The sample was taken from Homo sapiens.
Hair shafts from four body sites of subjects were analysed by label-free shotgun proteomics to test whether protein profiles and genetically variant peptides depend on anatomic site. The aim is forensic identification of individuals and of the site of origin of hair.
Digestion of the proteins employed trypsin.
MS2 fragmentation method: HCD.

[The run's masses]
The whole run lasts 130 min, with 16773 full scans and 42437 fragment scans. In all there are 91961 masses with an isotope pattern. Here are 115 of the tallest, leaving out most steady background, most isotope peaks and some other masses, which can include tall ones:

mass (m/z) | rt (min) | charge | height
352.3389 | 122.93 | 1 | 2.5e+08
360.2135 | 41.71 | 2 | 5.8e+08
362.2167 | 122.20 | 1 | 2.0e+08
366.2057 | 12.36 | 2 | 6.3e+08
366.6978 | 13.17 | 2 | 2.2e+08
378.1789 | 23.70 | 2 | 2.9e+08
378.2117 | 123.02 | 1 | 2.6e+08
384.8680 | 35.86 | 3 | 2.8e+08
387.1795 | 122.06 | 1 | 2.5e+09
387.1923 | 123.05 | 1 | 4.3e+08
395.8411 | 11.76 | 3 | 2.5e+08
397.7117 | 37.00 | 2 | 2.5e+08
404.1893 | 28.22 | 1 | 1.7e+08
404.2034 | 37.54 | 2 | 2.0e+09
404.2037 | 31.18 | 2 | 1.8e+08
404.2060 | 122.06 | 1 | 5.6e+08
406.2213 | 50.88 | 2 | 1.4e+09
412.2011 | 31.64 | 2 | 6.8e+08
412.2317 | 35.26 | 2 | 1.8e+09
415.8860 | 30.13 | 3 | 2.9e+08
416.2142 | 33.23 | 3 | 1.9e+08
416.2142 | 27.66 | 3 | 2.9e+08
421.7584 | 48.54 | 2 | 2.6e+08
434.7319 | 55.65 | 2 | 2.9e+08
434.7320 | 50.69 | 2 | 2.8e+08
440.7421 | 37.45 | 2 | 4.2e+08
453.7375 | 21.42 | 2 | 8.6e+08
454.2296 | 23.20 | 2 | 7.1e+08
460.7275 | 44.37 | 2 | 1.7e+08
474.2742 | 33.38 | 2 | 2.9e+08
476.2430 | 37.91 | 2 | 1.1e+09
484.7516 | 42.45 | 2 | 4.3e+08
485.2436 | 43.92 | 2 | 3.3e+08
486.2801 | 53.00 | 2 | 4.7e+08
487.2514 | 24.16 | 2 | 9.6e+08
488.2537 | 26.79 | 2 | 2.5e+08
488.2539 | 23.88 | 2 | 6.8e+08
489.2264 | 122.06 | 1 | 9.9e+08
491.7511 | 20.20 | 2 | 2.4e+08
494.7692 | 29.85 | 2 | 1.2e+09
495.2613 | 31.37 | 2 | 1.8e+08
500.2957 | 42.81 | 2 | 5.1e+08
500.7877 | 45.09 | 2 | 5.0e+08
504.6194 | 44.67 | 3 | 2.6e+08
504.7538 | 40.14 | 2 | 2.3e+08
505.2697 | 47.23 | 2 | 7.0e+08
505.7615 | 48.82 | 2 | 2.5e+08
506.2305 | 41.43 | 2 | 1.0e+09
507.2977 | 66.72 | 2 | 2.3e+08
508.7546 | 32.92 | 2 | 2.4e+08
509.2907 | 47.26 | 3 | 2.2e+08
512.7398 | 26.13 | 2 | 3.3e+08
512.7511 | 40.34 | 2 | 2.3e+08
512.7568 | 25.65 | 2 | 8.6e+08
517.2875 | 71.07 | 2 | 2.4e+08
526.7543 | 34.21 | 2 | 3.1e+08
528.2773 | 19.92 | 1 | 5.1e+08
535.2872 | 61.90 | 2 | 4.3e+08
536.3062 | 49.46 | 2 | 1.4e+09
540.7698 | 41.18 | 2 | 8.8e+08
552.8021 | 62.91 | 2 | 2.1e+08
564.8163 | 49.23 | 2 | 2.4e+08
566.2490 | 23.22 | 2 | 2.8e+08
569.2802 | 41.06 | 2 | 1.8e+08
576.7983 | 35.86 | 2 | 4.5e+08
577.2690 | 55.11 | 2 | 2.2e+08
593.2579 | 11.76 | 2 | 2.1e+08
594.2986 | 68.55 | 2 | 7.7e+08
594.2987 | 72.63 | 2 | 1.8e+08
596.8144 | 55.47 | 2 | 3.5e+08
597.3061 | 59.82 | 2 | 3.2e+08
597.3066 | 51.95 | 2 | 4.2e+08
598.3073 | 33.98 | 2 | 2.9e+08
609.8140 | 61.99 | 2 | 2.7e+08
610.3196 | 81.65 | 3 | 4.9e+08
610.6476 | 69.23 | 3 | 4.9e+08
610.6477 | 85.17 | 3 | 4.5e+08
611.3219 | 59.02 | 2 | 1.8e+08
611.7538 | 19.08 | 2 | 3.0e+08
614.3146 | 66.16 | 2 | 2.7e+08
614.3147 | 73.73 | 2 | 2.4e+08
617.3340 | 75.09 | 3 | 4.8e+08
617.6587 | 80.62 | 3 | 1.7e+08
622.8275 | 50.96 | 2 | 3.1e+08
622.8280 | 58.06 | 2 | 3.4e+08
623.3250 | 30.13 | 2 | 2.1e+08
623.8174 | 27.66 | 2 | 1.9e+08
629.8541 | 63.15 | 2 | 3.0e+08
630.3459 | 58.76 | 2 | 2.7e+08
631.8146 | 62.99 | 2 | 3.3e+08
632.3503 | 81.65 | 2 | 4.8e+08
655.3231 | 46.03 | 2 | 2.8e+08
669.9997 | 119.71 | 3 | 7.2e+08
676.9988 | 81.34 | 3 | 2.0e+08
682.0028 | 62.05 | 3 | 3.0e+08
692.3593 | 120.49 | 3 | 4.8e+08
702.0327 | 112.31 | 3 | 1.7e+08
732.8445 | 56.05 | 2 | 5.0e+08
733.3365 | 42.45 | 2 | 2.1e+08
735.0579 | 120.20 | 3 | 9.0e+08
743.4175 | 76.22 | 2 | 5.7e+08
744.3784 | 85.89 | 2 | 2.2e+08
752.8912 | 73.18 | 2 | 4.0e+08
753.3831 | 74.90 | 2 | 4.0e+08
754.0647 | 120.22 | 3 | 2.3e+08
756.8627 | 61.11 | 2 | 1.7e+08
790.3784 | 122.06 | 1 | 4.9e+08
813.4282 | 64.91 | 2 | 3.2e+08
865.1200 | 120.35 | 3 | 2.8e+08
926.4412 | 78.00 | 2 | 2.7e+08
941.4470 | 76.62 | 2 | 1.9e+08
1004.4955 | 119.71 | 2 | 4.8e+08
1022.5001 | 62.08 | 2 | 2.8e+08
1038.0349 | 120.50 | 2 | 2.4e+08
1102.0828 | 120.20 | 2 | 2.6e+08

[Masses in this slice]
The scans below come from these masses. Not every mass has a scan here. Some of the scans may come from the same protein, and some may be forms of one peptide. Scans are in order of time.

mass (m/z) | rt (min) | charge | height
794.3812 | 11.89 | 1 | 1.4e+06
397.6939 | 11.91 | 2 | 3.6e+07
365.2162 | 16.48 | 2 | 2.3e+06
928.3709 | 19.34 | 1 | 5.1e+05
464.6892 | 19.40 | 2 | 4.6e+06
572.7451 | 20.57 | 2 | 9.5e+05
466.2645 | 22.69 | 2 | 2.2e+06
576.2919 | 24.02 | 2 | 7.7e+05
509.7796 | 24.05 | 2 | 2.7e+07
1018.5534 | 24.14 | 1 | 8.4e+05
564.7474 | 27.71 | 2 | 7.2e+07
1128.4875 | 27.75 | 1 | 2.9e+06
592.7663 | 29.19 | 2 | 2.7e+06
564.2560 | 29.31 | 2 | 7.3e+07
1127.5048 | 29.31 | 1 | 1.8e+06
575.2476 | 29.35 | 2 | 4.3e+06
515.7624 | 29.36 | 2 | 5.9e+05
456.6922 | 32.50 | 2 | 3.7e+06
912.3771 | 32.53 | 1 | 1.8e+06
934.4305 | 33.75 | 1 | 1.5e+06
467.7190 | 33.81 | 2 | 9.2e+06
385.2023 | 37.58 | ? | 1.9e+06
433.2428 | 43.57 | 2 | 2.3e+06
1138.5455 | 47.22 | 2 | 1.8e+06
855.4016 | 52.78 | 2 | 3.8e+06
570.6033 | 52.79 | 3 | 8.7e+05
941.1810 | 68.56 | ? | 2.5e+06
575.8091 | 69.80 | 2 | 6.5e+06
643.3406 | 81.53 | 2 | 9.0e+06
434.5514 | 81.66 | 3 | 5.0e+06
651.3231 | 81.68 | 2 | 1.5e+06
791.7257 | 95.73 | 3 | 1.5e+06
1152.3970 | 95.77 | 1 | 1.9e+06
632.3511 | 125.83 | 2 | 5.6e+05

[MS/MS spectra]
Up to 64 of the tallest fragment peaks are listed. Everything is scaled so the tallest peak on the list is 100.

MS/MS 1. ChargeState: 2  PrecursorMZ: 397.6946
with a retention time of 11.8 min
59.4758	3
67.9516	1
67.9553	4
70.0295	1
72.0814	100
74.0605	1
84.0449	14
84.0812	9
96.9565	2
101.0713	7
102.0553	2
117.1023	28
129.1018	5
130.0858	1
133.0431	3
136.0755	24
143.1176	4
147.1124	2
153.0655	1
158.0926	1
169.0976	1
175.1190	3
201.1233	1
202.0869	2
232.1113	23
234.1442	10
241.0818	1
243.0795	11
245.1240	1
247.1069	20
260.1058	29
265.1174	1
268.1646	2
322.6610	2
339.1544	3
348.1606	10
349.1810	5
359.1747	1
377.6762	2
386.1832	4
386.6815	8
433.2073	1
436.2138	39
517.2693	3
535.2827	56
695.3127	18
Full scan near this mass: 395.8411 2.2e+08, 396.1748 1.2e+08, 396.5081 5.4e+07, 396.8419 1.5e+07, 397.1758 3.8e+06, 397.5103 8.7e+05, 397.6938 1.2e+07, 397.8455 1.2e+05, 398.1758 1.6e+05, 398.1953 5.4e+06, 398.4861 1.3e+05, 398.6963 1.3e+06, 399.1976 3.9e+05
Annotation: 72.08 [imm. V] | 133.04 [imm. C(cam)] | 158.09 [y_1-NH3] | 175.12 [y_1] | 232.11 [a_2] | 245.12 [y_2-NH3] | 260.11 [b_2] | 339.15 [y_6-H2O^2] | 348.16 [y_6^2] | 349.18 [y_3] | 359.17 [b_3] | 436.21 [y_4] | 517.27 [y_5-H2O] | 535.28 [y_5] | 695.31 [y_6]
Candidate sequences:
* VC[Carbamidomethyl]VSSSR	high, 99%

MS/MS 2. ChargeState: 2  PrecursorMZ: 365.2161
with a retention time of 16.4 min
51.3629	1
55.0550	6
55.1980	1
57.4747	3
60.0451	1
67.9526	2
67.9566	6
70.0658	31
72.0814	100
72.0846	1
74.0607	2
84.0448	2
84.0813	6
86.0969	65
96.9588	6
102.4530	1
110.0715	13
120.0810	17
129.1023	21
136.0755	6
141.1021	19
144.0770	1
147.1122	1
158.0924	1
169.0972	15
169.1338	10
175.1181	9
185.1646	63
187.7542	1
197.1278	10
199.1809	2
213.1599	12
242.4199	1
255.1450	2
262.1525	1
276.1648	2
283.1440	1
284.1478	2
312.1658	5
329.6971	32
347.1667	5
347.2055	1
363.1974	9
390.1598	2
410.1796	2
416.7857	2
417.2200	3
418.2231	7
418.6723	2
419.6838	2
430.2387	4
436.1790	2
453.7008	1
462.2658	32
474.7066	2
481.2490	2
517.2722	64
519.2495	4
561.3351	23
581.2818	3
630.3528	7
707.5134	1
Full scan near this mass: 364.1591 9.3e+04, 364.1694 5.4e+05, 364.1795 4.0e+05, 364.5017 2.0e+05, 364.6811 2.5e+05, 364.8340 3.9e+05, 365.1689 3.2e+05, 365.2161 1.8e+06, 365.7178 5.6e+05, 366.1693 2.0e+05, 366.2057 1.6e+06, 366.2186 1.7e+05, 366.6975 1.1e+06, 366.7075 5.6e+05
Annotation: 60.05 [imm. S] | 70.07 [imm. P] | 72.08 [imm. V] | 74.06 [imm. T] | 141.10 [a_2] | 158.09 [y_1-NH3] | 169.10 [b_2] | 169.13 [internal-PV-CO] | 175.12 [y_1] | 197.13 [internal-PV] | 276.16 [y_2] | 329.70 [y_6^2] | 363.20 [y_3] | 462.27 [y_4] | 561.34 [y_5]
Candidate sequences:
* APVVSTR	high, 99%

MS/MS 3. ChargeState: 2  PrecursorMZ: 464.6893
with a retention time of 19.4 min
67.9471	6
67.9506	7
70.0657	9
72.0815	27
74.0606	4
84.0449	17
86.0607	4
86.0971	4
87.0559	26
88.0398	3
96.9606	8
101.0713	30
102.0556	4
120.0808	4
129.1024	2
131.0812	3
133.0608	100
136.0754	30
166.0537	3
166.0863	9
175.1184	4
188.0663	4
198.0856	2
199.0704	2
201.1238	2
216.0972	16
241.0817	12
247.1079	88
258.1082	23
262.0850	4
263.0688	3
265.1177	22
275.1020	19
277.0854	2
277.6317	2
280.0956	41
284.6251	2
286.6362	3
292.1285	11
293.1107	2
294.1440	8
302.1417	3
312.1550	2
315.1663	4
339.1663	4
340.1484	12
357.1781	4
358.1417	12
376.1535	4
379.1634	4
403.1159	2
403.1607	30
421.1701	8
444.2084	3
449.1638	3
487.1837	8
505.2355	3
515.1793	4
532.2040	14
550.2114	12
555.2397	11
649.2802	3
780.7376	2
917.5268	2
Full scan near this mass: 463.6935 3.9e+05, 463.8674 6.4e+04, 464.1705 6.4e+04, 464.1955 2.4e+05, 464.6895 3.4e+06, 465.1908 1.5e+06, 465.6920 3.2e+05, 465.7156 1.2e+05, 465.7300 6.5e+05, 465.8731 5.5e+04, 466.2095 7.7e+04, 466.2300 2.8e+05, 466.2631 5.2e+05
Annotation: 72.08 [imm. V] | 84.04 [imm. E-H2O] | 87.06 [imm. N] | 101.07 [imm. Q] | 102.06 [a_1] | 133.06 [y_1] | 136.08 [imm. Y] | 216.10 [y_2-CH4SO] | 247.11 [internal-VM[Oxidation]] | 258.11 [internal-QE] | 262.09 [y_2-H2O] | 263.07 [y_2-NH3] | 265.12 [a_2] | 275.10 [b_2-H2O] | 280.10 [y_2] | 292.13 [internal-YQ] | 293.11 [b_2] | 315.17 [y_3-CH4SO] | 339.17 [internal-QEV-H2O] | 357.18 [internal-QEV] | 358.14 [internal-EVM[Oxidation]-H2O] | 376.15 [internal-EVM[Oxidation]] | 379.16 [y_3] | 403.16 [b_3-H2O] | 421.17 [b_3] | 444.21 [y_4-CH4SO] | 532.20 [b_4-H2O] | 550.21 [b_4] | 649.28 [b_5]
Candidate sequences:
* EYQEVM[Oxidation]N	high, 99%

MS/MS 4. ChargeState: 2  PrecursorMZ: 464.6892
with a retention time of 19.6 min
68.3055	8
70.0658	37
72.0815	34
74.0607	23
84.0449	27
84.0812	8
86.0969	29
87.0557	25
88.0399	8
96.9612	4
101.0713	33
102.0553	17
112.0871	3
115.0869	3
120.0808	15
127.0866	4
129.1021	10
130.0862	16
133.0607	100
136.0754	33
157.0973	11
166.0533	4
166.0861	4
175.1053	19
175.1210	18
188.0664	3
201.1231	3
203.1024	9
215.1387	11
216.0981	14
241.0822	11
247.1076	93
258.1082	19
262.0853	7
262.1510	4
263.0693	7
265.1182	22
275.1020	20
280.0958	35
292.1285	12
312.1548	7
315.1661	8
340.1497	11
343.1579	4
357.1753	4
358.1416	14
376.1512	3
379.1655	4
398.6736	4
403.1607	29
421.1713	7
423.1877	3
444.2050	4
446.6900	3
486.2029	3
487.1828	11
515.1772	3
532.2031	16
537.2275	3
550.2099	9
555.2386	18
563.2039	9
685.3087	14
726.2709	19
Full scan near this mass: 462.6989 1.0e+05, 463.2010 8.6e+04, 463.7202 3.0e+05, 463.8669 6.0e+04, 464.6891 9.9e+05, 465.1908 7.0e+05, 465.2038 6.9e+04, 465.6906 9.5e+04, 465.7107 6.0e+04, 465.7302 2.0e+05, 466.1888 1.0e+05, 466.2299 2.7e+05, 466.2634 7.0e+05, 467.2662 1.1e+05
The same precursor as scan 3 and at about the same time. Shared peaks include scan 3's b_3, b_4, y_1, y_2 and y_3.
Annotation: 72.08 [imm. V] | 84.04 [imm. E-H2O] | 87.06 [imm. N] | 101.07 [imm. Q] | 102.06 [a_1] | 133.06 [y_1] | 136.08 [imm. Y] | 216.10 [y_2-CH4SO] | 262.09 [y_2-H2O] | 263.07 [y_2-NH3] | 265.12 [a_2] | 275.10 [b_2-H2O] | 280.10 [y_2] | 315.17 [y_3-CH4SO] | 357.18 [internal-QEV] | 358.14 [internal-EVM[Oxidation]-H2O] | 376.15 [internal-EVM[Oxidation]] | 379.17 [y_3] | 403.16 [b_3-H2O] | 421.17 [b_3] | 444.21 [y_4-CH4SO] | 532.20 [b_4-H2O] | 550.21 [b_4]
Candidate sequences:
* EYQEVM[Oxidation]N	high, 98%

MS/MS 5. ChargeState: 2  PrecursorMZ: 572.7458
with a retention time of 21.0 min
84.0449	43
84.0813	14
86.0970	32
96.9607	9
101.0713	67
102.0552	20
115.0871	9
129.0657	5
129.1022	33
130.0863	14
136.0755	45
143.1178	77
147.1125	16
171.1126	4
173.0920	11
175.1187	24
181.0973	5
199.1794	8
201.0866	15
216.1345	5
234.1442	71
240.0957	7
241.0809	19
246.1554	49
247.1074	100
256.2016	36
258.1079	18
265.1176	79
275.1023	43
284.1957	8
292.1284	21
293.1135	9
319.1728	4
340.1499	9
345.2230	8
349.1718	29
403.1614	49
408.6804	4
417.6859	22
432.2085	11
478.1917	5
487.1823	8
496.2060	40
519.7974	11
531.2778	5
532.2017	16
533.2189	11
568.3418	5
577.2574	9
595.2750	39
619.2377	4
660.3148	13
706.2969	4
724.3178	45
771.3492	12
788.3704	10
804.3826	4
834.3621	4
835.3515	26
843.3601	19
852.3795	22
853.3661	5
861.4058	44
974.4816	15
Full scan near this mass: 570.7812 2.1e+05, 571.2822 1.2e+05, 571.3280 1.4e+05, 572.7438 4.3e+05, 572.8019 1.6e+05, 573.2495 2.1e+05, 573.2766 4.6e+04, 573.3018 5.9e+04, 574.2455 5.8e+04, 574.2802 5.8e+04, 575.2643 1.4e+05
Compared with scan 3, this peptide measures about 216.11 Da heavier. The peaks in common include scan 3's b_2. Moved by the same mass: scan 3's y_1 to 349.17 (y_3 here), y_2 to 496.21 (y_4 here), y_3 to 595.28 (y_5 here).
Annotation: 84.04 [imm. E-H2O] | 84.08 [imm. K-NH3] | 101.07 [imm. Q] | 102.06 [a_1] | 129.10 [y_1-H2O] | 130.09 [y_1-NH3] | 136.08 [imm. Y] | 147.11 [y_1] | 216.13 [y_2-H2O] | 234.14 [y_2] | 240.10 [y_4-NH3^2] | 258.11 [internal-QE] | 265.12 [a_2] | 275.10 [b_2-H2O] | 292.13 [internal-YQ] | 293.11 [b_2] | 349.17 [y_3] | 403.16 [b_3-H2O] | 417.69 [y_7-H2O^2] | 432.21 [y_4-CH4SO] | 478.19 [y_4-H2O] | 496.21 [y_4] | 531.28 [y_5-CH4SO] | 532.20 [b_4-H2O] | 595.28 [y_5] | 660.31 [y_6-CH4SO] | 724.32 [y_6] | 834.36 [y_7-H2O] | 835.35 [y_7-NH3] | 852.38 [y_7]
Candidate sequences:
* EYQEVM[Oxidation]N[Deamidated]SK	high, 99%

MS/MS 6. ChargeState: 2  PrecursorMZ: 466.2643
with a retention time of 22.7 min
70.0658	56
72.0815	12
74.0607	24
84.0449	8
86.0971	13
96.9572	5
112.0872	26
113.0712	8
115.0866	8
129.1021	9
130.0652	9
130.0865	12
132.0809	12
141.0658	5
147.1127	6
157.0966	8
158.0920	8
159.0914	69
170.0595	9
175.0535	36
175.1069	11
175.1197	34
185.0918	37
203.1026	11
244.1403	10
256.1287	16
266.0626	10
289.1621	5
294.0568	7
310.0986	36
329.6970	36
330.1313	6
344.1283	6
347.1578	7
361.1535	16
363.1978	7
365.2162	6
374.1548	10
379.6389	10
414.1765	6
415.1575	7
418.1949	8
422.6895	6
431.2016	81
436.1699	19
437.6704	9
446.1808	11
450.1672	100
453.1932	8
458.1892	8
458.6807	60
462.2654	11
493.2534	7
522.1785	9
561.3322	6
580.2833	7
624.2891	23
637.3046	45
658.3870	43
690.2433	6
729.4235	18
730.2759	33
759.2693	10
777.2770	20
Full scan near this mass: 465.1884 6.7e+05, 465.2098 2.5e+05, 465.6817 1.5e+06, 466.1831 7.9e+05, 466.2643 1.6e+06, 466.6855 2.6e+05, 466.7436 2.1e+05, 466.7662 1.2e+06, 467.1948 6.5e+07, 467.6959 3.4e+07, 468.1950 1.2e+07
Compared with scan 2, the neutral mass is about 202.10 Da heavier. Shared peaks include that scan's y_1, y_3, y_4, y_5 and y_6^2.
Annotation: 70.07 [imm. P] | 72.08 [imm. V] | 74.06 [a_1] | 112.09 [imm. R-NH3] | 158.09 [y_1-NH3] | 175.11 [a_2] | 175.12 [y_1] | 185.09 [b_2-H2O] | 203.10 [b_2] | 256.13 [b_3-H2O] | 329.70 [y_6^2] | 363.20 [y_3] | 365.22 [y_7^2] | 462.27 [y_4] | 561.33 [y_5] | 658.39 [y_6] | 729.42 [y_7]
Candidate sequences:
* TTAPVVSTR	high, 99%

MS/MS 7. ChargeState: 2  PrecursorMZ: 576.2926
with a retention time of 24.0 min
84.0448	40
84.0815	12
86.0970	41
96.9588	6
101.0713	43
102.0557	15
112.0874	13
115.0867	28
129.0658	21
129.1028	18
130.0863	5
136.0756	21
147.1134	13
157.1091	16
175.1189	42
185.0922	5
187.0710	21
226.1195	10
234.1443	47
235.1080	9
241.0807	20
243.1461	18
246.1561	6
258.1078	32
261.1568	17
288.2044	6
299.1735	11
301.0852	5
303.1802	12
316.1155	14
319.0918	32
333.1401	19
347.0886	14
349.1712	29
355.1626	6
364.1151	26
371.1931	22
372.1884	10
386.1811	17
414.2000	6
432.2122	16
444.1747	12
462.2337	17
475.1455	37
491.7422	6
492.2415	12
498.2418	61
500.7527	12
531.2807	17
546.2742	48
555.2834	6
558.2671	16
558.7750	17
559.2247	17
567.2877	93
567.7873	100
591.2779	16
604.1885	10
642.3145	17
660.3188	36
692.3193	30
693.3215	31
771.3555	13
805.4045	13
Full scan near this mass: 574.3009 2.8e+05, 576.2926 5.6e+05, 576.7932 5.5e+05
Annotation: no assignments
Candidate sequences: unknown

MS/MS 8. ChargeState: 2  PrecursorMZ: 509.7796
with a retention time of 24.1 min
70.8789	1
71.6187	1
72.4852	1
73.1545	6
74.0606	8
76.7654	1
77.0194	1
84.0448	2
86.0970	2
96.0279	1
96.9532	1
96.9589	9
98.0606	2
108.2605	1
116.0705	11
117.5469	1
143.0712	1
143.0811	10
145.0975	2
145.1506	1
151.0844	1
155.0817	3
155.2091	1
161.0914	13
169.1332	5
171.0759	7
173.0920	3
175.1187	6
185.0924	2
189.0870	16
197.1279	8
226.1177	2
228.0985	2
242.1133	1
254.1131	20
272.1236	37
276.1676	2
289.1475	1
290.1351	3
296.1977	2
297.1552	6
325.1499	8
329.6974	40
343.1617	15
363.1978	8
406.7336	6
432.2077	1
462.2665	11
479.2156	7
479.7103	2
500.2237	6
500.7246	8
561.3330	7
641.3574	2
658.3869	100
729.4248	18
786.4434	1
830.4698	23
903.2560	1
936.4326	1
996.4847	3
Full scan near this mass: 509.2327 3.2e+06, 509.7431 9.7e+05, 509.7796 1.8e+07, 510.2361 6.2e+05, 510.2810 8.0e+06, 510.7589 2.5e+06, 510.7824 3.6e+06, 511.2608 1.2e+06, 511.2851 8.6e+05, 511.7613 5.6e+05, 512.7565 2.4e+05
Relative to scan 6, the neutral mass is about 87.03 Da heavier. Shared peaks include that scan's y_1, y_3, y_4, y_5, y_6, y_6^2 and y_7. Moved by the same mass: that scan's b_2 to 290.14 (b_3 here).
Annotation: 74.06 [imm. T] | 145.10 [internal-TA-CO] | 155.08 [internal-TA-H2O] | 161.09 [a_2] | 169.13 [internal-PV-CO] | 171.08 [b_2-H2O] | 173.09 [internal-TA] | 175.12 [y_1] | 189.09 [b_2] | 197.13 [internal-PV] | 272.12 [b_3-H2O] | 276.17 [y_2] | 290.14 [b_3] | 296.20 [internal-PVV] | 329.70 [y_6^2] | 343.16 [b_4-H2O] | 363.20 [y_3] | 406.73 [y_8-H2O^2] | 462.27 [y_4] | 561.33 [y_5] | 641.36 [y_6-NH3] | 658.39 [y_6] | 729.42 [y_7] | 830.47 [y_8]
Candidate sequences:
* STTAPVVSTR	high, 99%

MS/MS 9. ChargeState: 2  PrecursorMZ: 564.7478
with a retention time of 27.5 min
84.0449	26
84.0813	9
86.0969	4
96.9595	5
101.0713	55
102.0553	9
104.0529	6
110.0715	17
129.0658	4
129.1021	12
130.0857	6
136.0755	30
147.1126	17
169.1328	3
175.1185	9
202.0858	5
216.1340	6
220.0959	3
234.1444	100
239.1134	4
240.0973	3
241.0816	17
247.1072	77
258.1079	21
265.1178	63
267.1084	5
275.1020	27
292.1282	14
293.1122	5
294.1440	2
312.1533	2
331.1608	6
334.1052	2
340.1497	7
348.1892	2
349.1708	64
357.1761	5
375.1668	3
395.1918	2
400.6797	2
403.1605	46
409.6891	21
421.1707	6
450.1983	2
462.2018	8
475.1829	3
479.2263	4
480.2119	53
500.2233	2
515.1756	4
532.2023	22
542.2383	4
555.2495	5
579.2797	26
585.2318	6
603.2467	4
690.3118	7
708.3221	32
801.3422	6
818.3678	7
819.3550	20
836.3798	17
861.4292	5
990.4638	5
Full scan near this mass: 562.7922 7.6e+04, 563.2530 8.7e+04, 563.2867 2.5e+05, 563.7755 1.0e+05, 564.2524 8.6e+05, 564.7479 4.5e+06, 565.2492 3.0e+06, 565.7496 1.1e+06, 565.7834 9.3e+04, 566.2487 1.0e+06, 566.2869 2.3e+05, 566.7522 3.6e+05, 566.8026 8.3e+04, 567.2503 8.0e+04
Against scan 5, this peptide measures about 16.00 Da lighter. Recurring here: scan 5's b_2, y_1, y_2 and y_3. Shifted by that mass: that scan's y_4 to 480.21, y_5 to 579.28, y_6 to 708.32, y_7 to 836.38.
Annotation: 84.04 [imm. E-H2O] | 84.08 [imm. K-NH3] | 101.07 [imm. Q] | 102.06 [a_1] | 104.05 [imm. M] | 129.10 [y_1-H2O] | 130.09 [y_1-NH3] | 136.08 [imm. Y] | 147.11 [y_1] | 216.13 [y_2-H2O] | 234.14 [y_2] | 240.10 [internal-QE-H2O] | 258.11 [internal-QE] | 265.12 [a_2] | 275.10 [b_2-H2O] | 292.13 [internal-YQ] | 293.11 [b_2] | 331.16 [y_3-H2O] | 334.11 [internal-MN[Deamidated]S] | 349.17 [y_3] | 357.18 [internal-QEV] | 403.16 [b_3-H2O] | 409.69 [y_7-H2O^2] | 421.17 [b_3] | 462.20 [y_4-H2O] | 475.18 [internal-EVMN[Deamidated]] | 480.21 [y_4] | 500.22 [y_8^2] | 532.20 [b_4-H2O] | 579.28 [y_5] | 690.31 [y_6-H2O] | 708.32 [y_6] | 818.37 [y_7-H2O] | 819.36 [y_7-NH3] | 836.38 [y_7]
Candidate sequences:
* EYQEVMN[Deamidated]SK	high, 99%

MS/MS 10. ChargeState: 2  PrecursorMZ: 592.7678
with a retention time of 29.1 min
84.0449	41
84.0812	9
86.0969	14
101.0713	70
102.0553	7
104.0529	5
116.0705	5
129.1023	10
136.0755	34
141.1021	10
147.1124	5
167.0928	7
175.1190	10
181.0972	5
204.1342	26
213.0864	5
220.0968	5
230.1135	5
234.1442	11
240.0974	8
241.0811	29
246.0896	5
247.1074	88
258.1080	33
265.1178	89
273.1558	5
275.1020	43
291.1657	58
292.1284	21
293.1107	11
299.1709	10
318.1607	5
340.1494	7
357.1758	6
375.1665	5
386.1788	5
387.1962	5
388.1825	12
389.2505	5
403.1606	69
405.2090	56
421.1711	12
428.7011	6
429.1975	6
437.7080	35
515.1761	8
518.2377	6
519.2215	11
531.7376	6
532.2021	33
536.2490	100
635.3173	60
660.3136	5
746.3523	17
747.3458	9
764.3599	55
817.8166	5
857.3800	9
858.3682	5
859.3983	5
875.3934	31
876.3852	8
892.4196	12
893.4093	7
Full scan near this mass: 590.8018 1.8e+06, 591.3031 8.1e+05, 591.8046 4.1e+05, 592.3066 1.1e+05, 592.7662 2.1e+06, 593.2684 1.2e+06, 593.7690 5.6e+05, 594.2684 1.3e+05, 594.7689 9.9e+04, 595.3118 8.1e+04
Compared with scan 9, the neutral mass is about 56.04 Da heavier. Shared peaks include scan 9's b_2 and b_3. Moved by the same mass: that scan's y_3 to 405.21, y_4 to 536.25, y_5 to 635.32, y_6 to 764.36, y_7 to 892.42.
Annotation: 84.04 [imm. E-H2O] | 101.07 [imm. Q] | 102.06 [a_1] | 104.05 [imm. M] | 136.08 [imm. Y] | 204.13 [y_1] | 230.11 [internal-QE-CO] | 240.10 [internal-QE-H2O] | 246.09 [internal-MN] | 258.11 [internal-QE] | 265.12 [a_2] | 273.16 [y_2-H2O] | 275.10 [b_2-H2O] | 291.17 [y_2] | 292.13 [internal-YQ] | 293.11 [b_2] | 318.16 [y_5^2] | 357.18 [internal-QEV] | 387.20 [y_3-H2O] | 388.18 [y_3-NH3] | 403.16 [b_3-H2O] | 405.21 [y_3] | 421.17 [b_3] | 437.71 [y_7-H2O^2] | 518.24 [y_4-H2O] | 519.22 [y_4-NH3] | 532.20 [b_4-H2O] | 536.25 [y_4] | 635.32 [y_5] | 746.35 [y_6-H2O] | 764.36 [y_6] | 875.39 [y_7-NH3] | 892.42 [y_7]
Candidate sequences:
* EYQEVMNSK[Carbamidomethyl]	medium, 70%

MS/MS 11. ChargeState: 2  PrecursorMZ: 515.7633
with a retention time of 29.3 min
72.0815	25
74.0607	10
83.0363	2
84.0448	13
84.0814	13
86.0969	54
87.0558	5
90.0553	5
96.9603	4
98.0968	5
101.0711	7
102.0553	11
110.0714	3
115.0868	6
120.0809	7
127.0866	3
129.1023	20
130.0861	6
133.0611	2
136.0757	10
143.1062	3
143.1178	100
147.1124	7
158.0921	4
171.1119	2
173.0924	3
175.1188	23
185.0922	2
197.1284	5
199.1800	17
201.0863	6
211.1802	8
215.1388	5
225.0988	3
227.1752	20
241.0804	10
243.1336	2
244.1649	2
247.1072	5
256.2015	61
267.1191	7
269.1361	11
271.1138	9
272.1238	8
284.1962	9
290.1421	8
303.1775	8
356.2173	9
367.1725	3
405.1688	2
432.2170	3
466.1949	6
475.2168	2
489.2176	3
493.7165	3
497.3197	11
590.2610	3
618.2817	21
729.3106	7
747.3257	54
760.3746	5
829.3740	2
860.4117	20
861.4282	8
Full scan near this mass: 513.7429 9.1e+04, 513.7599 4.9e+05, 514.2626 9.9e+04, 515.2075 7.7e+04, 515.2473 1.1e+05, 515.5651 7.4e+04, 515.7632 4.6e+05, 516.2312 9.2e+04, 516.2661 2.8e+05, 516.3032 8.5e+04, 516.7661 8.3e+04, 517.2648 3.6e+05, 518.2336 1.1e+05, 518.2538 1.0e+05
Annotation: 84.04 [imm. E-H2O] | 86.10 [imm. L/I] | 101.07 [imm. Q] | 102.06 [imm. E] | 143.12 [a_1] | 158.09 [y_1-NH3] | 171.11 [b_1] | 175.12 [y_1] | 215.14 [internal-LE-CO] | 243.13 [internal-LE] | 256.20 [a_2] | 284.20 [b_2] | 303.18 [y_2] | 432.22 [y_3] | 618.28 [y_5] | 729.31 [y_6-H2O] | 747.33 [y_6] | 860.41 [y_7]
Candidate sequences:
* [Carbamidomethyl]-LLEGEEQR	fairly high, 85%

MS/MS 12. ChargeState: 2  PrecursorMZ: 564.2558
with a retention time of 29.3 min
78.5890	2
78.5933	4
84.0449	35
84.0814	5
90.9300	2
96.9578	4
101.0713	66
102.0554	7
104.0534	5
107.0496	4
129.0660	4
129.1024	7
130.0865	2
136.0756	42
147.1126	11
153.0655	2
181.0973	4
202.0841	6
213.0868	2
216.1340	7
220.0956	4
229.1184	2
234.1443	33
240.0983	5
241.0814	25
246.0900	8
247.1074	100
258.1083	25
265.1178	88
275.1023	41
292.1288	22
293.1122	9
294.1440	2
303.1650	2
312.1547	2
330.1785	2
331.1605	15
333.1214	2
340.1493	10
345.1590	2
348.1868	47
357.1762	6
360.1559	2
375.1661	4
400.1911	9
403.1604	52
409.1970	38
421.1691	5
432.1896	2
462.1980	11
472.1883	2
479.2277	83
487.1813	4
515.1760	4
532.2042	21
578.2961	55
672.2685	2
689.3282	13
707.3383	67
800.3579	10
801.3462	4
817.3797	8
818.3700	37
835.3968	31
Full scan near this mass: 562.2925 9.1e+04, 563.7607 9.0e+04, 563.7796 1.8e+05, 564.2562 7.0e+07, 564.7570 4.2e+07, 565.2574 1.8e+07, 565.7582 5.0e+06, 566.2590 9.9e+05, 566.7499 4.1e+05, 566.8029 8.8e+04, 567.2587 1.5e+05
Against scan 9, the neutral mass is about 0.98 Da lighter. The peaks in common include that scan's b_2, b_3, y_1 and y_2. Moved by the same mass: that scan's y_3 to 348.19, y_4 to 479.23, y_5 to 578.30, y_6 to 707.34, y_7 to 835.40.
Annotation: 84.04 [imm. E-H2O] | 84.08 [imm. K-NH3] | 101.07 [imm. Q] | 102.06 [a_1] | 104.05 [imm. M] | 129.10 [y_1-H2O] | 130.09 [y_1-NH3] | 136.08 [imm. Y] | 147.11 [y_1] | 202.08 [internal-NS] | 216.13 [y_2-H2O] | 229.12 [internal-EV] | 234.14 [y_2] | 240.10 [internal-QE-H2O] | 246.09 [internal-MN] | 258.11 [internal-QE] | 265.12 [a_2] | 275.10 [b_2-H2O] | 292.13 [internal-YQ] | 293.11 [b_2] | 330.18 [y_3-H2O] | 331.16 [y_3-NH3] | 333.12 [internal-MNS] | 345.16 [internal-VMN] | 348.19 [y_3] | 357.18 [internal-QEV] | 360.16 [internal-EVM] | 403.16 [b_3-H2O] | 409.20 [y_7-H2O^2] | 421.17 [b_3] | 432.19 [internal-VMNS] | 462.20 [y_4-NH3] | 479.23 [y_4] | 532.20 [b_4-H2O] | 578.30 [y_5] | 689.33 [y_6-H2O] | 707.34 [y_6] | 817.38 [y_7-H2O] | 818.37 [y_7-NH3] | 835.40 [y_7]
Candidate sequences:
* EYQEVMNSK	high, 99%

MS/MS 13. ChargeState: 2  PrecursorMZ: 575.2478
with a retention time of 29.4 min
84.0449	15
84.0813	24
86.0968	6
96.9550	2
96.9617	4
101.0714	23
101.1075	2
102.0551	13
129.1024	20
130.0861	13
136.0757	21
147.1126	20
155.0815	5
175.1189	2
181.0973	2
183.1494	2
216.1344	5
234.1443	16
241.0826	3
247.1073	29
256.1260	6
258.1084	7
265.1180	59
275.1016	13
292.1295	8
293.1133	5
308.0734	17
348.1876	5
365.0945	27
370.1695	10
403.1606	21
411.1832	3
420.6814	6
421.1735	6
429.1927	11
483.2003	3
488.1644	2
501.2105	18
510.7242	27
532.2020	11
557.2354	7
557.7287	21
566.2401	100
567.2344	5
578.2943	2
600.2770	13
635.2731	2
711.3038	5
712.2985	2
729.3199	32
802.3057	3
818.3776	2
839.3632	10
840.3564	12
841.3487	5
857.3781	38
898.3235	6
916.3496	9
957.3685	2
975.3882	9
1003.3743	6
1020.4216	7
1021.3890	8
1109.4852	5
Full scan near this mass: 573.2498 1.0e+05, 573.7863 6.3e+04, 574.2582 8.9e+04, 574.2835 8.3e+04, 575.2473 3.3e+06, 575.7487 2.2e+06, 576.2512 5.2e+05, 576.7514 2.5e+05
Compared with scan 12, this peptide measures about 21.98 Da heavier. Shared peaks include scan 12's b_2, b_3, y_1, y_2, y_3 and y_5. Moved by the same mass: scan 12's y_6 to 729.32, y_7 to 857.38.
Annotation: 84.04 [imm. E-H2O] | 84.08 [imm. K-NH3] | 101.07 [imm. Q] | 101.11 [imm. K] | 102.06 [a_1] | 129.10 [y_1-H2O] | 130.09 [y_1-NH3] | 136.08 [imm. Y] | 147.11 [y_1] | 216.13 [y_2-H2O] | 234.14 [y_2] | 265.12 [a_2] | 275.10 [b_2-H2O] | 292.13 [internal-YQ] | 293.11 [b_2] | 348.19 [y_3] | 403.16 [b_3-H2O] | 420.68 [y_7-NH3^2] | 421.17 [b_3] | 429.19 [y_7^2] | 510.72 [y_8^2] | 566.24 [p-H2O^2] | 578.29 [y_5] | 711.30 [y_6-H2O] | 712.30 [y_6-NH3] | 729.32 [y_6] | 802.31 [b_6] | 839.36 [y_7-H2O] | 840.36 [y_7-NH3] | 857.38 [y_7] | 916.35 [b_7] | 975.39 [a_8] | 1003.37 [b_8]
Candidate sequences:
* EYQEVMNSK plus a sodium ion in place of a proton (+21.982 Da), site not determined	fairly high, 90%

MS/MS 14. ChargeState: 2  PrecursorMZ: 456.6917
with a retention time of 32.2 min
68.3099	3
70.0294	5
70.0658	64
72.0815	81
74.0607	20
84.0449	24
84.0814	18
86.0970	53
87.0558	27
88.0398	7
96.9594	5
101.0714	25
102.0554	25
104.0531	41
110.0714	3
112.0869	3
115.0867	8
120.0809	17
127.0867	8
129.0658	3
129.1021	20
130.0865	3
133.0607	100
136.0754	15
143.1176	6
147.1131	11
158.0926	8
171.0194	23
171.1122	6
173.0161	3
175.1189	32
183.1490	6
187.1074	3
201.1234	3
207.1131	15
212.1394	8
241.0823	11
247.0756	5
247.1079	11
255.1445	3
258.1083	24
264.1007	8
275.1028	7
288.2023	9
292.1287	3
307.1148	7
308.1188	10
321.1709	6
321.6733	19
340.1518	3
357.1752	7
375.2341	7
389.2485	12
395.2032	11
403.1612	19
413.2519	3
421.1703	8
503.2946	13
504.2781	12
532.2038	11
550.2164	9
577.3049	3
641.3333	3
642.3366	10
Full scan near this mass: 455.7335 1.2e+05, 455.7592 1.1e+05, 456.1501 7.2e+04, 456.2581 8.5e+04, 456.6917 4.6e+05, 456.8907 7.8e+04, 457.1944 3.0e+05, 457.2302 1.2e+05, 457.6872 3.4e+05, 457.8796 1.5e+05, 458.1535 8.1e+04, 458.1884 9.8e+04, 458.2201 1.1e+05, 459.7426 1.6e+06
Compared with scan 4, the neutral mass is about 16.00 Da lighter. Shared peaks include scan 4's b_3, b_4 and y_1. Shifted by that mass: scan 4's y_2 to 264.10.
Annotation: 72.08 [imm. V] | 84.04 [imm. E-H2O] | 87.06 [imm. N] | 101.07 [imm. Q] | 102.06 [a_1] | 104.05 [imm. M] | 133.06 [y_1] | 136.08 [imm. Y] | 247.08 [y_2-NH3] | 264.10 [y_2] | 275.10 [b_2-H2O] | 357.18 [internal-QEV] | 403.16 [b_3-H2O] | 421.17 [b_3] | 532.20 [b_4-H2O] | 550.22 [b_4]
Candidate sequences:
* EYQEVMN	fairly high, 90%

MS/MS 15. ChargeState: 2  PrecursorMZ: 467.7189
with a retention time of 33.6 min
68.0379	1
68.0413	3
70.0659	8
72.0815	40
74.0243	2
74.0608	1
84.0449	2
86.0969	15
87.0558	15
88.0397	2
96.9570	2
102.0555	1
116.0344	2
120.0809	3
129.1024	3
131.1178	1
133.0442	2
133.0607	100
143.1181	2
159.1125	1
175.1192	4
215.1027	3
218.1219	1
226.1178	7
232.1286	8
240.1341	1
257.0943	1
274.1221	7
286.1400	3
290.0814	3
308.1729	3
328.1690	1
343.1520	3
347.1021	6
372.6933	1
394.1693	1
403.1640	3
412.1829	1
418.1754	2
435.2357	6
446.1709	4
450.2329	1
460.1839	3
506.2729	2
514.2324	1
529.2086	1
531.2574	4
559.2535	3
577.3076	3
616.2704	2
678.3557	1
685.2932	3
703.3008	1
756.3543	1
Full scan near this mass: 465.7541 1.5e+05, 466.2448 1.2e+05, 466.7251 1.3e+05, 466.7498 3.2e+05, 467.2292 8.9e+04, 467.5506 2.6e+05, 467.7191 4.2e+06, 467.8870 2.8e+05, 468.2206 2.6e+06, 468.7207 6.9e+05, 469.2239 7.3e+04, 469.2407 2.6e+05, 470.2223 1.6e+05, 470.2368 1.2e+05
Annotation: 72.08 [imm. V] | 84.04 [imm. E-H2O] | 86.10 [imm. L/I] | 87.06 [imm. N] | 102.06 [imm. E] | 116.03 [y_1-NH3] | 133.04 [imm. C(cam)] | 133.06 [y_1] | 215.10 [y_2-NH3] | 232.13 [y_2] | 274.12 [b_2] | 286.14 [internal-EGV] | 290.08 [internal-C[Carbamidomethyl]E] | 347.10 [internal-C[Carbamidomethyl]EG] | 403.16 [b_3] | 446.17 [internal-C[Carbamidomethyl]EGV] | 460.18 [b_4] | 531.26 [a_5] | 559.25 [b_5] | 616.27 [b_6] | 685.29 [b_7-H2O] | 703.30 [b_7]
Candidate sequences:
* LC[Carbamidomethyl]EGVGSVN	high, 99%

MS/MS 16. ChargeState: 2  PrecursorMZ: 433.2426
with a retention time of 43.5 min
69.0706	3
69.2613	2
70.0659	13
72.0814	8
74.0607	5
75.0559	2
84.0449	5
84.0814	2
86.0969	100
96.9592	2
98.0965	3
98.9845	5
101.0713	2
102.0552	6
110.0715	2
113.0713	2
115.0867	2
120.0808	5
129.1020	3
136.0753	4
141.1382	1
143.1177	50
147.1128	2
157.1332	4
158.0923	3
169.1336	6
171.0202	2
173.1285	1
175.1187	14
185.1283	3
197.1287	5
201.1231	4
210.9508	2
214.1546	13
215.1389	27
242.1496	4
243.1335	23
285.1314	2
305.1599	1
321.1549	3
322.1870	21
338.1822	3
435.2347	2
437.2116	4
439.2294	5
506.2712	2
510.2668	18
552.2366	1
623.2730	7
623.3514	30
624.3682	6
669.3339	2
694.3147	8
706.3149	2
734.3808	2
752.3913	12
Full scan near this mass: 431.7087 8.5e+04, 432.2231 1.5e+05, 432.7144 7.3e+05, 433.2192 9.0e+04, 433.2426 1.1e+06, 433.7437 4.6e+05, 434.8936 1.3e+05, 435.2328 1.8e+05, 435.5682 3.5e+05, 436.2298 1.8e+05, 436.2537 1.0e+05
Annotation: 74.06 [imm. T] | 84.04 [imm. E-H2O] | 86.10 [imm. L/I] | 102.06 [imm. E] | 136.08 [imm. Y] | 157.13 [internal-IA-CO] | 158.09 [y_1-NH3] | 175.12 [y_1] | 185.13 [internal-IA] | 215.14 [a_2] | 243.13 [b_2] | 321.15 [y_2-NH3] | 338.18 [y_2] | 439.23 [y_3] | 510.27 [y_4] | 623.35 [y_5] | 734.38 [y_6-H2O] | 752.39 [y_6]
Candidate sequences:
* IEIATYR	low, 50%
* LEIATYR	low, 50%
These differ only by I and L, which have the same mass.

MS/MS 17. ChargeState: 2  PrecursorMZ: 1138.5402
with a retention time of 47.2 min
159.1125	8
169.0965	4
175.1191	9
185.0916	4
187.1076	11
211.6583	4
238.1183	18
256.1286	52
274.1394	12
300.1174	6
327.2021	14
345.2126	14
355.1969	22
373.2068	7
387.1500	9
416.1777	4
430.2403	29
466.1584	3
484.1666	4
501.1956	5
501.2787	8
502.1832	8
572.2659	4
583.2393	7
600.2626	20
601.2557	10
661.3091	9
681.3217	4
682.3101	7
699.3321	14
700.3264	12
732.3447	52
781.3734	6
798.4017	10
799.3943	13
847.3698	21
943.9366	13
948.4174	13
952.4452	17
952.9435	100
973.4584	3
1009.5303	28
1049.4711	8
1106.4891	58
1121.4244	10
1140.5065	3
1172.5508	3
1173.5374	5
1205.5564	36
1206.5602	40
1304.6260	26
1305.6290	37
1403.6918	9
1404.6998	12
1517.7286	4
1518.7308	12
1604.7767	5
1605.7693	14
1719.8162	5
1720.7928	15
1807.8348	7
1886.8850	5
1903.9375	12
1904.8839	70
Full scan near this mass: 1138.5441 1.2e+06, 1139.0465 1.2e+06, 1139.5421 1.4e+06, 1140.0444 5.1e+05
Annotation: 159.11 [a_2] | 169.10 [b_2-H2O] | 175.12 [y_1] | 185.09 [internal-PS] | 187.11 [b_2] | 256.13 [b_3-H2O] | 274.14 [b_3] | 345.21 [a_4] | 355.20 [b_4-H2O] | 373.21 [b_4] | 416.18 [internal-NSN[Deamidated]V] | 430.24 [y_4] | 501.20 [internal-PSNSN[Deamidated]] | 501.28 [y_5] | 600.26 [internal-PSNSN[Deamidated]V] | 661.31 [y_6] | 732.34 [y_7] | 847.37 [y_8] | 943.94 [y_19-NH3^2] | 948.42 [y_9] | 952.45 [y_19^2] | 1049.47 [y_10] | 1106.49 [y_11] | 1205.56 [y_12] | 1206.56 [y_12 isotope] | 1304.63 [y_13] | 1305.63 [y_13 isotope] | 1403.69 [y_14] | 1404.70 [y_14 isotope] | 1518.73 [y_15]
Candidate sequences:
* VSSVPSNSN[Deamidated]VVVGTTN[Deamidated]AC[Carbamidomethyl]APSAR	medium, 75%
* VSSVPSN[Deamidated]SNVVVGTTN[Deamidated]AC[Carbamidomethyl]APSAR	very low, 20%
Positional isomers that this scan does not fully resolve.

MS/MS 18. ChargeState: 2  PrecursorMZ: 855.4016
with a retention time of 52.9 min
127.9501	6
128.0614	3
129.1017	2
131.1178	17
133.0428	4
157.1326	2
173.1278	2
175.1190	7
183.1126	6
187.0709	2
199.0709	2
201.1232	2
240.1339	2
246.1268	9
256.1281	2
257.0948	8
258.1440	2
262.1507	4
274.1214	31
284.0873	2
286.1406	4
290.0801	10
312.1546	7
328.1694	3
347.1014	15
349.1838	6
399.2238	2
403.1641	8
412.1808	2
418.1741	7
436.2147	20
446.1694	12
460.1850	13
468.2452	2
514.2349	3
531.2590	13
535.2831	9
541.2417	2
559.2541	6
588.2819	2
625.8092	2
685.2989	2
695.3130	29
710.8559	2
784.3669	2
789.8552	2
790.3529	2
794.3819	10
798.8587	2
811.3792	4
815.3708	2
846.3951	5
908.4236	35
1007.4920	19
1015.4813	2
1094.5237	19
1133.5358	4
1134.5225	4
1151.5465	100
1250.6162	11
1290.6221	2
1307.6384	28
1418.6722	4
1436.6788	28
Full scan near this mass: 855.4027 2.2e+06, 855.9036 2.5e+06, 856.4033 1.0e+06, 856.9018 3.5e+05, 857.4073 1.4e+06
Relative to scan 15, this peptide measures about 775.37 Da heavier. The peaks in common include that scan's b_2, b_3, b_4 and b_5. Shifted by that mass: scan 15's y_1 to 908.42 (y_8 here), y_2 to 1007.49 (y_9 here).
Annotation: 133.04 [imm. C(cam)] | 175.12 [y_1] | 187.07 [internal-EG] | 246.13 [a_2] | 262.15 [y_2] | 274.12 [b_2] | 286.14 [internal-EGV] | 290.08 [internal-C[Carbamidomethyl]E] | 347.10 [internal-C[Carbamidomethyl]EG] | 349.18 [y_3] | 403.16 [b_3] | 436.21 [y_4] | 446.17 [internal-C[Carbamidomethyl]EGV] | 460.19 [b_4] | 531.26 [a_5] | 535.28 [y_5] | 541.24 [b_5-H2O] | 559.25 [b_5] | 625.81 [y_12^2] | 685.30 [b_7-H2O] | 695.31 [y_6] | 784.37 [b_8-H2O] | 789.86 [y_15-H2O^2] | 790.35 [y_15-H2O^2 isotope] | 794.38 [y_7] | 798.86 [y_15^2] | 846.40 [p-H2O^2] | 908.42 [y_8] | 1007.49 [y_9] | 1015.48 [b_10] | 1094.52 [y_10] | 1133.54 [y_11-H2O] | 1134.52 [y_11-NH3] | 1151.55 [y_11] | 1250.62 [y_12] | 1307.64 [y_13] | 1418.67 [y_14-H2O] | 1436.68 [y_14]
Candidate sequences:
* LC[Carbamidomethyl]EGVGSVNVC[Carbamidomethyl]VSSSR	high, 99%

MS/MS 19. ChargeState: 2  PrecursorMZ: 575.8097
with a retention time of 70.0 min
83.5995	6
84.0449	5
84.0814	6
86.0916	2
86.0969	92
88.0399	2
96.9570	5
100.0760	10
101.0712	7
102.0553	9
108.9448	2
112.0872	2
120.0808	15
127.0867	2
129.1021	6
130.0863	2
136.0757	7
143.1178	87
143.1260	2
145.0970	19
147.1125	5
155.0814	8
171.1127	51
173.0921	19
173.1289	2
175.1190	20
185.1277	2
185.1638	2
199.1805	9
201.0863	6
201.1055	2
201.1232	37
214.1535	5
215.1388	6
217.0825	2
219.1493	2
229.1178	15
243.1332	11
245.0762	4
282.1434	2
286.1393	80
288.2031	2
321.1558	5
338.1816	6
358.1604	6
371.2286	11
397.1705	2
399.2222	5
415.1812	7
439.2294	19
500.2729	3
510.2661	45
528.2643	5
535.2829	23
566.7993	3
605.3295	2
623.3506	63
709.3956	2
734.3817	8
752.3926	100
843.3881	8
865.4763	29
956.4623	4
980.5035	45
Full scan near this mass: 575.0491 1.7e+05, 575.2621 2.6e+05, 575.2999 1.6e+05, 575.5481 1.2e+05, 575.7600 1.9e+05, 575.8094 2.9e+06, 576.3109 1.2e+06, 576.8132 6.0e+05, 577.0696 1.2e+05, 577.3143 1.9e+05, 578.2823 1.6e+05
Annotation: 84.04 [imm. E-H2O] | 86.10 [imm. L/I] | 88.04 [imm. D] | 102.06 [imm. E] | 112.09 [imm. R-NH3] | 136.08 [imm. Y] | 143.12 [a_2] | 145.10 [internal-AT-CO] | 155.08 [internal-AT-H2O] | 171.11 [b_2] | 173.09 [internal-AT] | 175.12 [y_1] | 185.13 [internal-IA] | 201.12 [internal-LD-CO] | 215.14 [internal-IE-CO] | 229.12 [internal-LD] | 243.13 [internal-IE] | 286.14 [b_3] | 321.16 [y_2-NH3] | 338.18 [y_2] | 358.16 [internal-DIE] | 371.23 [a_4] | 399.22 [b_4] | 439.23 [y_3] | 500.27 [a_5] | 510.27 [y_4] | 528.26 [b_5] | 566.80 [p-H2O^2] | 623.35 [y_5] | 734.38 [y_6-H2O] | 752.39 [y_6] | 865.48 [y_7] | 980.50 [y_8]
Candidate sequences:
* GLDIEIATYR	high, 99%

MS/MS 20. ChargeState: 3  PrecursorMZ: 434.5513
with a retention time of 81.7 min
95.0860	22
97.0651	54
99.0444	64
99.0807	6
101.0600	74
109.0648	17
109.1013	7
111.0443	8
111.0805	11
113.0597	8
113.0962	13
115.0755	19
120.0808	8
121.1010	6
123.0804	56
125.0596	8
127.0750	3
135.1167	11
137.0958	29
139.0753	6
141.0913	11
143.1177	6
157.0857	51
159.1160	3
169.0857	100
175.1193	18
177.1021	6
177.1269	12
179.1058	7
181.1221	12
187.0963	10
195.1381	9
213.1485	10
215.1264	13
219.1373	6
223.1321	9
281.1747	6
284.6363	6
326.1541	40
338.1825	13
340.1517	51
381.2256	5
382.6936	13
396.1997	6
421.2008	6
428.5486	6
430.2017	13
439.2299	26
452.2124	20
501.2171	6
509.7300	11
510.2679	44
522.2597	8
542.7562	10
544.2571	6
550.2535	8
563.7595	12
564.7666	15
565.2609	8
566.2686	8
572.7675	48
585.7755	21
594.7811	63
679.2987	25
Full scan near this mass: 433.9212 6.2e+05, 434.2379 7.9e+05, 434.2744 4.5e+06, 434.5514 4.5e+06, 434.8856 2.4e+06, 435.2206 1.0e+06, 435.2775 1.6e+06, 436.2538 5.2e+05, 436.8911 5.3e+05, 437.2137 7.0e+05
Against scan 19, the neutral mass is about 151.03 Da heavier. The peaks in common include scan 19's y_1, y_2, y_3 and y_4. Moved by the same mass: that scan's b_5 to 679.30 (b_6 here).
Annotation: 143.12 [a_2] | 175.12 [y_1] | 338.18 [y_2] | 428.55 [p-H2O^3] | 439.23 [y_3] | 452.21 [y_7^2] | 501.22 [y_8-NH3^2] | 509.73 [y_8^2] | 510.27 [y_4] | 566.27 [y_9^2] | 585.78 [y_10-H2O^2] | 594.78 [y_10^2] | 679.30 [b_6]
Candidate sequences:
* LGLDIEIATYR plus a calcium ion in place of two protons (+37.947 Da), site not determined	fairly high, 90%

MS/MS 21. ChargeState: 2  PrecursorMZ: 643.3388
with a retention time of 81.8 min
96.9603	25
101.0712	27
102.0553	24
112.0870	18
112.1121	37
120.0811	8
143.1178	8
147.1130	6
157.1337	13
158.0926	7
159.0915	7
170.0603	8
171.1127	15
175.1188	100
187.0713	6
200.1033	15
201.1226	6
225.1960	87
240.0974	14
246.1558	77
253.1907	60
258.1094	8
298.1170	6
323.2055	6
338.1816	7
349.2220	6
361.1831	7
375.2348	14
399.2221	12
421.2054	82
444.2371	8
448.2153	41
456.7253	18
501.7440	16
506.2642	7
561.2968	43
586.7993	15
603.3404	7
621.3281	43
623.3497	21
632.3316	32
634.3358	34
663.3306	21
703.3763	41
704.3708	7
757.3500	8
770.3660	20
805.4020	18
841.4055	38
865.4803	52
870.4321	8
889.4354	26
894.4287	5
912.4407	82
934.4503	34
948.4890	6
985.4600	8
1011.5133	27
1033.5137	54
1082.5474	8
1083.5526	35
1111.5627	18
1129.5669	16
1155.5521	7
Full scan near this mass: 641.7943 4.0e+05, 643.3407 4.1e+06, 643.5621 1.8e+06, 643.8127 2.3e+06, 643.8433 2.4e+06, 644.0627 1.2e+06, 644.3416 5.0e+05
Against scan 20, this peptide measures about 15.97 Da lighter. Shared peaks include that scan's y_1 and y_2. Shifted by that mass, divided by the ion's charge: that scan's b_6 to 663.33, y_8^2 to 501.74, y_10^2 to 586.80.
Annotation: 102.06 [imm. E] | 112.09 [imm. R-NH3] | 143.12 [a_2] | 158.09 [y_1-NH3] | 171.11 [b_2] | 175.12 [y_1] | 338.18 [y_2] | 421.21 [b_4] | 501.74 [y_8^2] | 586.80 [y_10^2] | 623.35 [y_5] | 634.34 [p-H2O^2] | 663.33 [b_6] | 865.48 [y_7] | 985.46 [y_8-NH3] | 1111.56 [b_10]
Candidate sequences:
* LGLDIEIATYR, carrying a sodium ion in place of a proton (+21.982 Da) at an undetermined site	fairly high, 90%

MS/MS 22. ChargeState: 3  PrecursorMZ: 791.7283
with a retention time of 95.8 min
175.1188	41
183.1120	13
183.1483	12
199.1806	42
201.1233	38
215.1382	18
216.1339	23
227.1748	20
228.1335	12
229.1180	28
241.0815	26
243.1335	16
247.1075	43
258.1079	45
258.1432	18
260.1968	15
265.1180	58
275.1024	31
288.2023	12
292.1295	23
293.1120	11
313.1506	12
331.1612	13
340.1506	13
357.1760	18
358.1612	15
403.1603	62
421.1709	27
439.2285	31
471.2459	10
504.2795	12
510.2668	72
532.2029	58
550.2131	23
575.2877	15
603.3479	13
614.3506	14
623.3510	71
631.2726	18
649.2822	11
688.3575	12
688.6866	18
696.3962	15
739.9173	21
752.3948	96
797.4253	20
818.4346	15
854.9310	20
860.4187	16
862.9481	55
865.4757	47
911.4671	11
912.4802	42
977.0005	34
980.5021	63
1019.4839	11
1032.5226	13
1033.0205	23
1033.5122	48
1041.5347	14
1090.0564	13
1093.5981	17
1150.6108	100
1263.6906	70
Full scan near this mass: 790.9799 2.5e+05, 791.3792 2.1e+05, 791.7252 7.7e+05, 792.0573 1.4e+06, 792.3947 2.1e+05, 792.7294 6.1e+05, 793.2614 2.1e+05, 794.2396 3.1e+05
Relative to scan 19, this peptide measures about 1222.56 Da heavier. Recurring here: that scan's y_1, y_3, y_4, y_5, y_6, y_7 and y_8.
Annotation: 175.12 [y_1] | 201.12 [internal-EV-CO] | 215.14 [internal-IE-CO] | 216.13 [internal-SK] | 229.12 [internal-EV] | 243.13 [internal-IE] | 258.11 [internal-QE] | 265.12 [a_2] | 275.10 [b_2-H2O] | 292.13 [internal-YQ] | 293.11 [b_2] | 313.15 [internal-N[Deamidated]SK-H2O] | 331.16 [internal-N[Deamidated]SK] | 340.15 [internal-DIE-H2O] | 357.18 [internal-QEV] | 358.16 [internal-DIE] | 403.16 [b_3-H2O] | 421.17 [b_3] | 439.23 [y_3] | 471.25 [internal-LDIE] | 510.27 [y_4] | 532.20 [b_4-H2O] | 550.21 [b_4] | 623.35 [y_5] | 631.27 [b_5-H2O] | 649.28 [b_5] | 696.40 [y_12^2] | 739.92 [y_13^2] | 752.39 [y_6] | 797.43 [y_14^2] | 862.95 [y_15^2] | 865.48 [y_7] | 912.48 [y_16^2] | 977.00 [y_17^2] | 980.50 [y_8] | 1032.52 [y_18-NH3^2] | 1033.02 [y_18-NH3^2 isotope] | 1150.61 [y_10] | 1263.69 [y_11]
Candidate sequences:
* EYQEVMN[Deamidated]SKLGLDIEIATYR	high, 99%

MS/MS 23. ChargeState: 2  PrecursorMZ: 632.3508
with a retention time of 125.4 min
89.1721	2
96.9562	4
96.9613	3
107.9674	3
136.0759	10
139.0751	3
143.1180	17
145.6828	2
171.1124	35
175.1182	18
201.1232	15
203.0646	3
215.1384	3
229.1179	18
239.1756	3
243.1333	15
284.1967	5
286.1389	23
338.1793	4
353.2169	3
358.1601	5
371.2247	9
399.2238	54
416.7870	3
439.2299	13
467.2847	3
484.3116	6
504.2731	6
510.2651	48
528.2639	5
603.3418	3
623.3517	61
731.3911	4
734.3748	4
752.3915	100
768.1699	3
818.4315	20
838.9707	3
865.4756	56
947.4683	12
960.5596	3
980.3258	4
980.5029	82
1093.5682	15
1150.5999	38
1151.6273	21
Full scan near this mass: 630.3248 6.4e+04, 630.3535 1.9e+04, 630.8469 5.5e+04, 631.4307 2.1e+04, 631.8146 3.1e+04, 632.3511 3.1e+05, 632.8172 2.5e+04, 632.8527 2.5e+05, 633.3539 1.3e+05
Against scan 21, the neutral mass is about 21.98 Da lighter. The peaks in common include scan 21's b_2, y_1, y_2, y_5 and y_7. Moved by the same mass: that scan's b_4 to 399.22.
Annotation: 136.08 [imm. Y] | 143.12 [a_2] | 171.11 [b_2] | 175.12 [y_1] | 201.12 [internal-LD-CO] | 215.14 [internal-IE-CO] | 229.12 [internal-LD] | 243.13 [internal-IE] | 284.20 [b_3] | 286.14 [internal-GLD] | 338.18 [y_2] | 358.16 [internal-DIE] | 371.22 [a_4] | 399.22 [b_4] | 439.23 [y_3] | 510.27 [y_4] | 623.35 [y_5] | 734.37 [y_6-H2O] | 752.39 [y_6] | 865.48 [y_7] | 980.50 [y_8] | 1150.60 [y_10]
Candidate sequences:
* LGLDIEIATYR	high, 99%

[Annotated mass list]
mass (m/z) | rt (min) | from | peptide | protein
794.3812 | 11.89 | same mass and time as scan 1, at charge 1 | VC[Carbamidomethyl]VSSSR | KRT86 (or a close relative)
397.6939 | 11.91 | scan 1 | VC[Carbamidomethyl]VSSSR | KRT86 (or a close relative)
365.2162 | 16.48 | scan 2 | APVVSTR | KRT86 (or a close relative)
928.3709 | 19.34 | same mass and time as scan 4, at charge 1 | EYQEVM[Oxidation]N | KRT86 (or a close relative)
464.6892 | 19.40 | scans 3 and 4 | EYQEVM[Oxidation]N | KRT86 (or a close relative)
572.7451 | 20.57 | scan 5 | EYQEVM[Oxidation]N[Deamidated]SK | KRT86 (or a close relative)
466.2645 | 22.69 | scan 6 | TTAPVVSTR | KRT86 (or a close relative)
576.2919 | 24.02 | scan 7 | unlabelled | -
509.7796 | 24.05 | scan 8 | STTAPVVSTR | KRT86 (or a close relative)
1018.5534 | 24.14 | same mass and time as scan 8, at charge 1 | STTAPVVSTR | KRT86 (or a close relative)
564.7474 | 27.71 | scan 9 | EYQEVMN[Deamidated]SK | KRT86 (or a close relative)
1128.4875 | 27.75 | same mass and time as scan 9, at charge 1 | EYQEVMN[Deamidated]SK | KRT86 (or a close relative)
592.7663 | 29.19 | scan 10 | EYQEVMNSK[Carbamidomethyl] (uncertain) | KRT86 (or a close relative), if the peptide is right
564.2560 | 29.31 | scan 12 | EYQEVMNSK | KRT86 (or a close relative)
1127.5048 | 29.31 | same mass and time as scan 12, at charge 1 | EYQEVMNSK | KRT86 (or a close relative)
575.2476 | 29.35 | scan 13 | EYQEVMNSK plus a sodium ion in place of a proton (+21.982 Da), site not determined | KRT86 (or a close relative)
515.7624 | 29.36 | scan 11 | [Carbamidomethyl]-LLEGEEQR | KRT86 (or a close relative)
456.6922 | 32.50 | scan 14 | EYQEVMN | KRT86 (or a close relative)
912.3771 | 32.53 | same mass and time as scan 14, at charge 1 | EYQEVMN | KRT86 (or a close relative)
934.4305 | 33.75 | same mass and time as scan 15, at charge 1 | LC[Carbamidomethyl]EGVGSVN | KRT86 (or a close relative)
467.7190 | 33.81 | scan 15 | LC[Carbamidomethyl]EGVGSVN | KRT86 (or a close relative)
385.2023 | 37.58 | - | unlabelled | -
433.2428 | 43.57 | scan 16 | IEIATYR (I or L uncertain) | KRT86 (or a close relative)
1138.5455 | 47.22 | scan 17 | VSSVPSNSN[Deamidated]VVVGTTN[Deamidated]AC[Carbamidomethyl]APSAR (site uncertain) | KRT86 (or a close relative)
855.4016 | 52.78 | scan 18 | LC[Carbamidomethyl]EGVGSVNVC[Carbamidomethyl]VSSSR | KRT86 (or a close relative)
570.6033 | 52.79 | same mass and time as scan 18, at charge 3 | LC[Carbamidomethyl]EGVGSVNVC[Carbamidomethyl]VSSSR | KRT86 (or a close relative)
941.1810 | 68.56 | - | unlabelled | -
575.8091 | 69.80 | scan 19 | GLDIEIATYR | KRT86 (or a close relative)
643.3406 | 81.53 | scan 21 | LGLDIEIATYR + a sodium ion in place of a proton (+21.982 Da) (site open) | KRT86 (or a close relative)
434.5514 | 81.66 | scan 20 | LGLDIEIATYR with a calcium ion in place of two protons (+37.947 Da) (unlocalised) | KRT86 (or a close relative)
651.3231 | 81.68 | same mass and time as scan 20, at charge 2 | LGLDIEIATYR and a calcium ion in place of two protons (+37.947 Da), position not fixed by the fragments | KRT86 (or a close relative)
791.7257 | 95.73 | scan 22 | EYQEVMN[Deamidated]SKLGLDIEIATYR | KRT86 (or a close relative)
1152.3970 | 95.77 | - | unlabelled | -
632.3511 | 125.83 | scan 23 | LGLDIEIATYR | KRT86 (or a close relative)

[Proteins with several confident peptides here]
- Scans 1, 2, 3, 4, 5, 6, 8, 9, 11, 12, 13, 14, 15, 16, 17, 18, 19, 20, 21, 22 and 23: 14 peptides of Keratin, type II cuticular Hb6 (KRT86, O43790). These scans cover residues 388-407, 409-432 and 443-475 of its 486 residues. 10 of the peptides could also come from a close relative. Scan 10 may belong here too.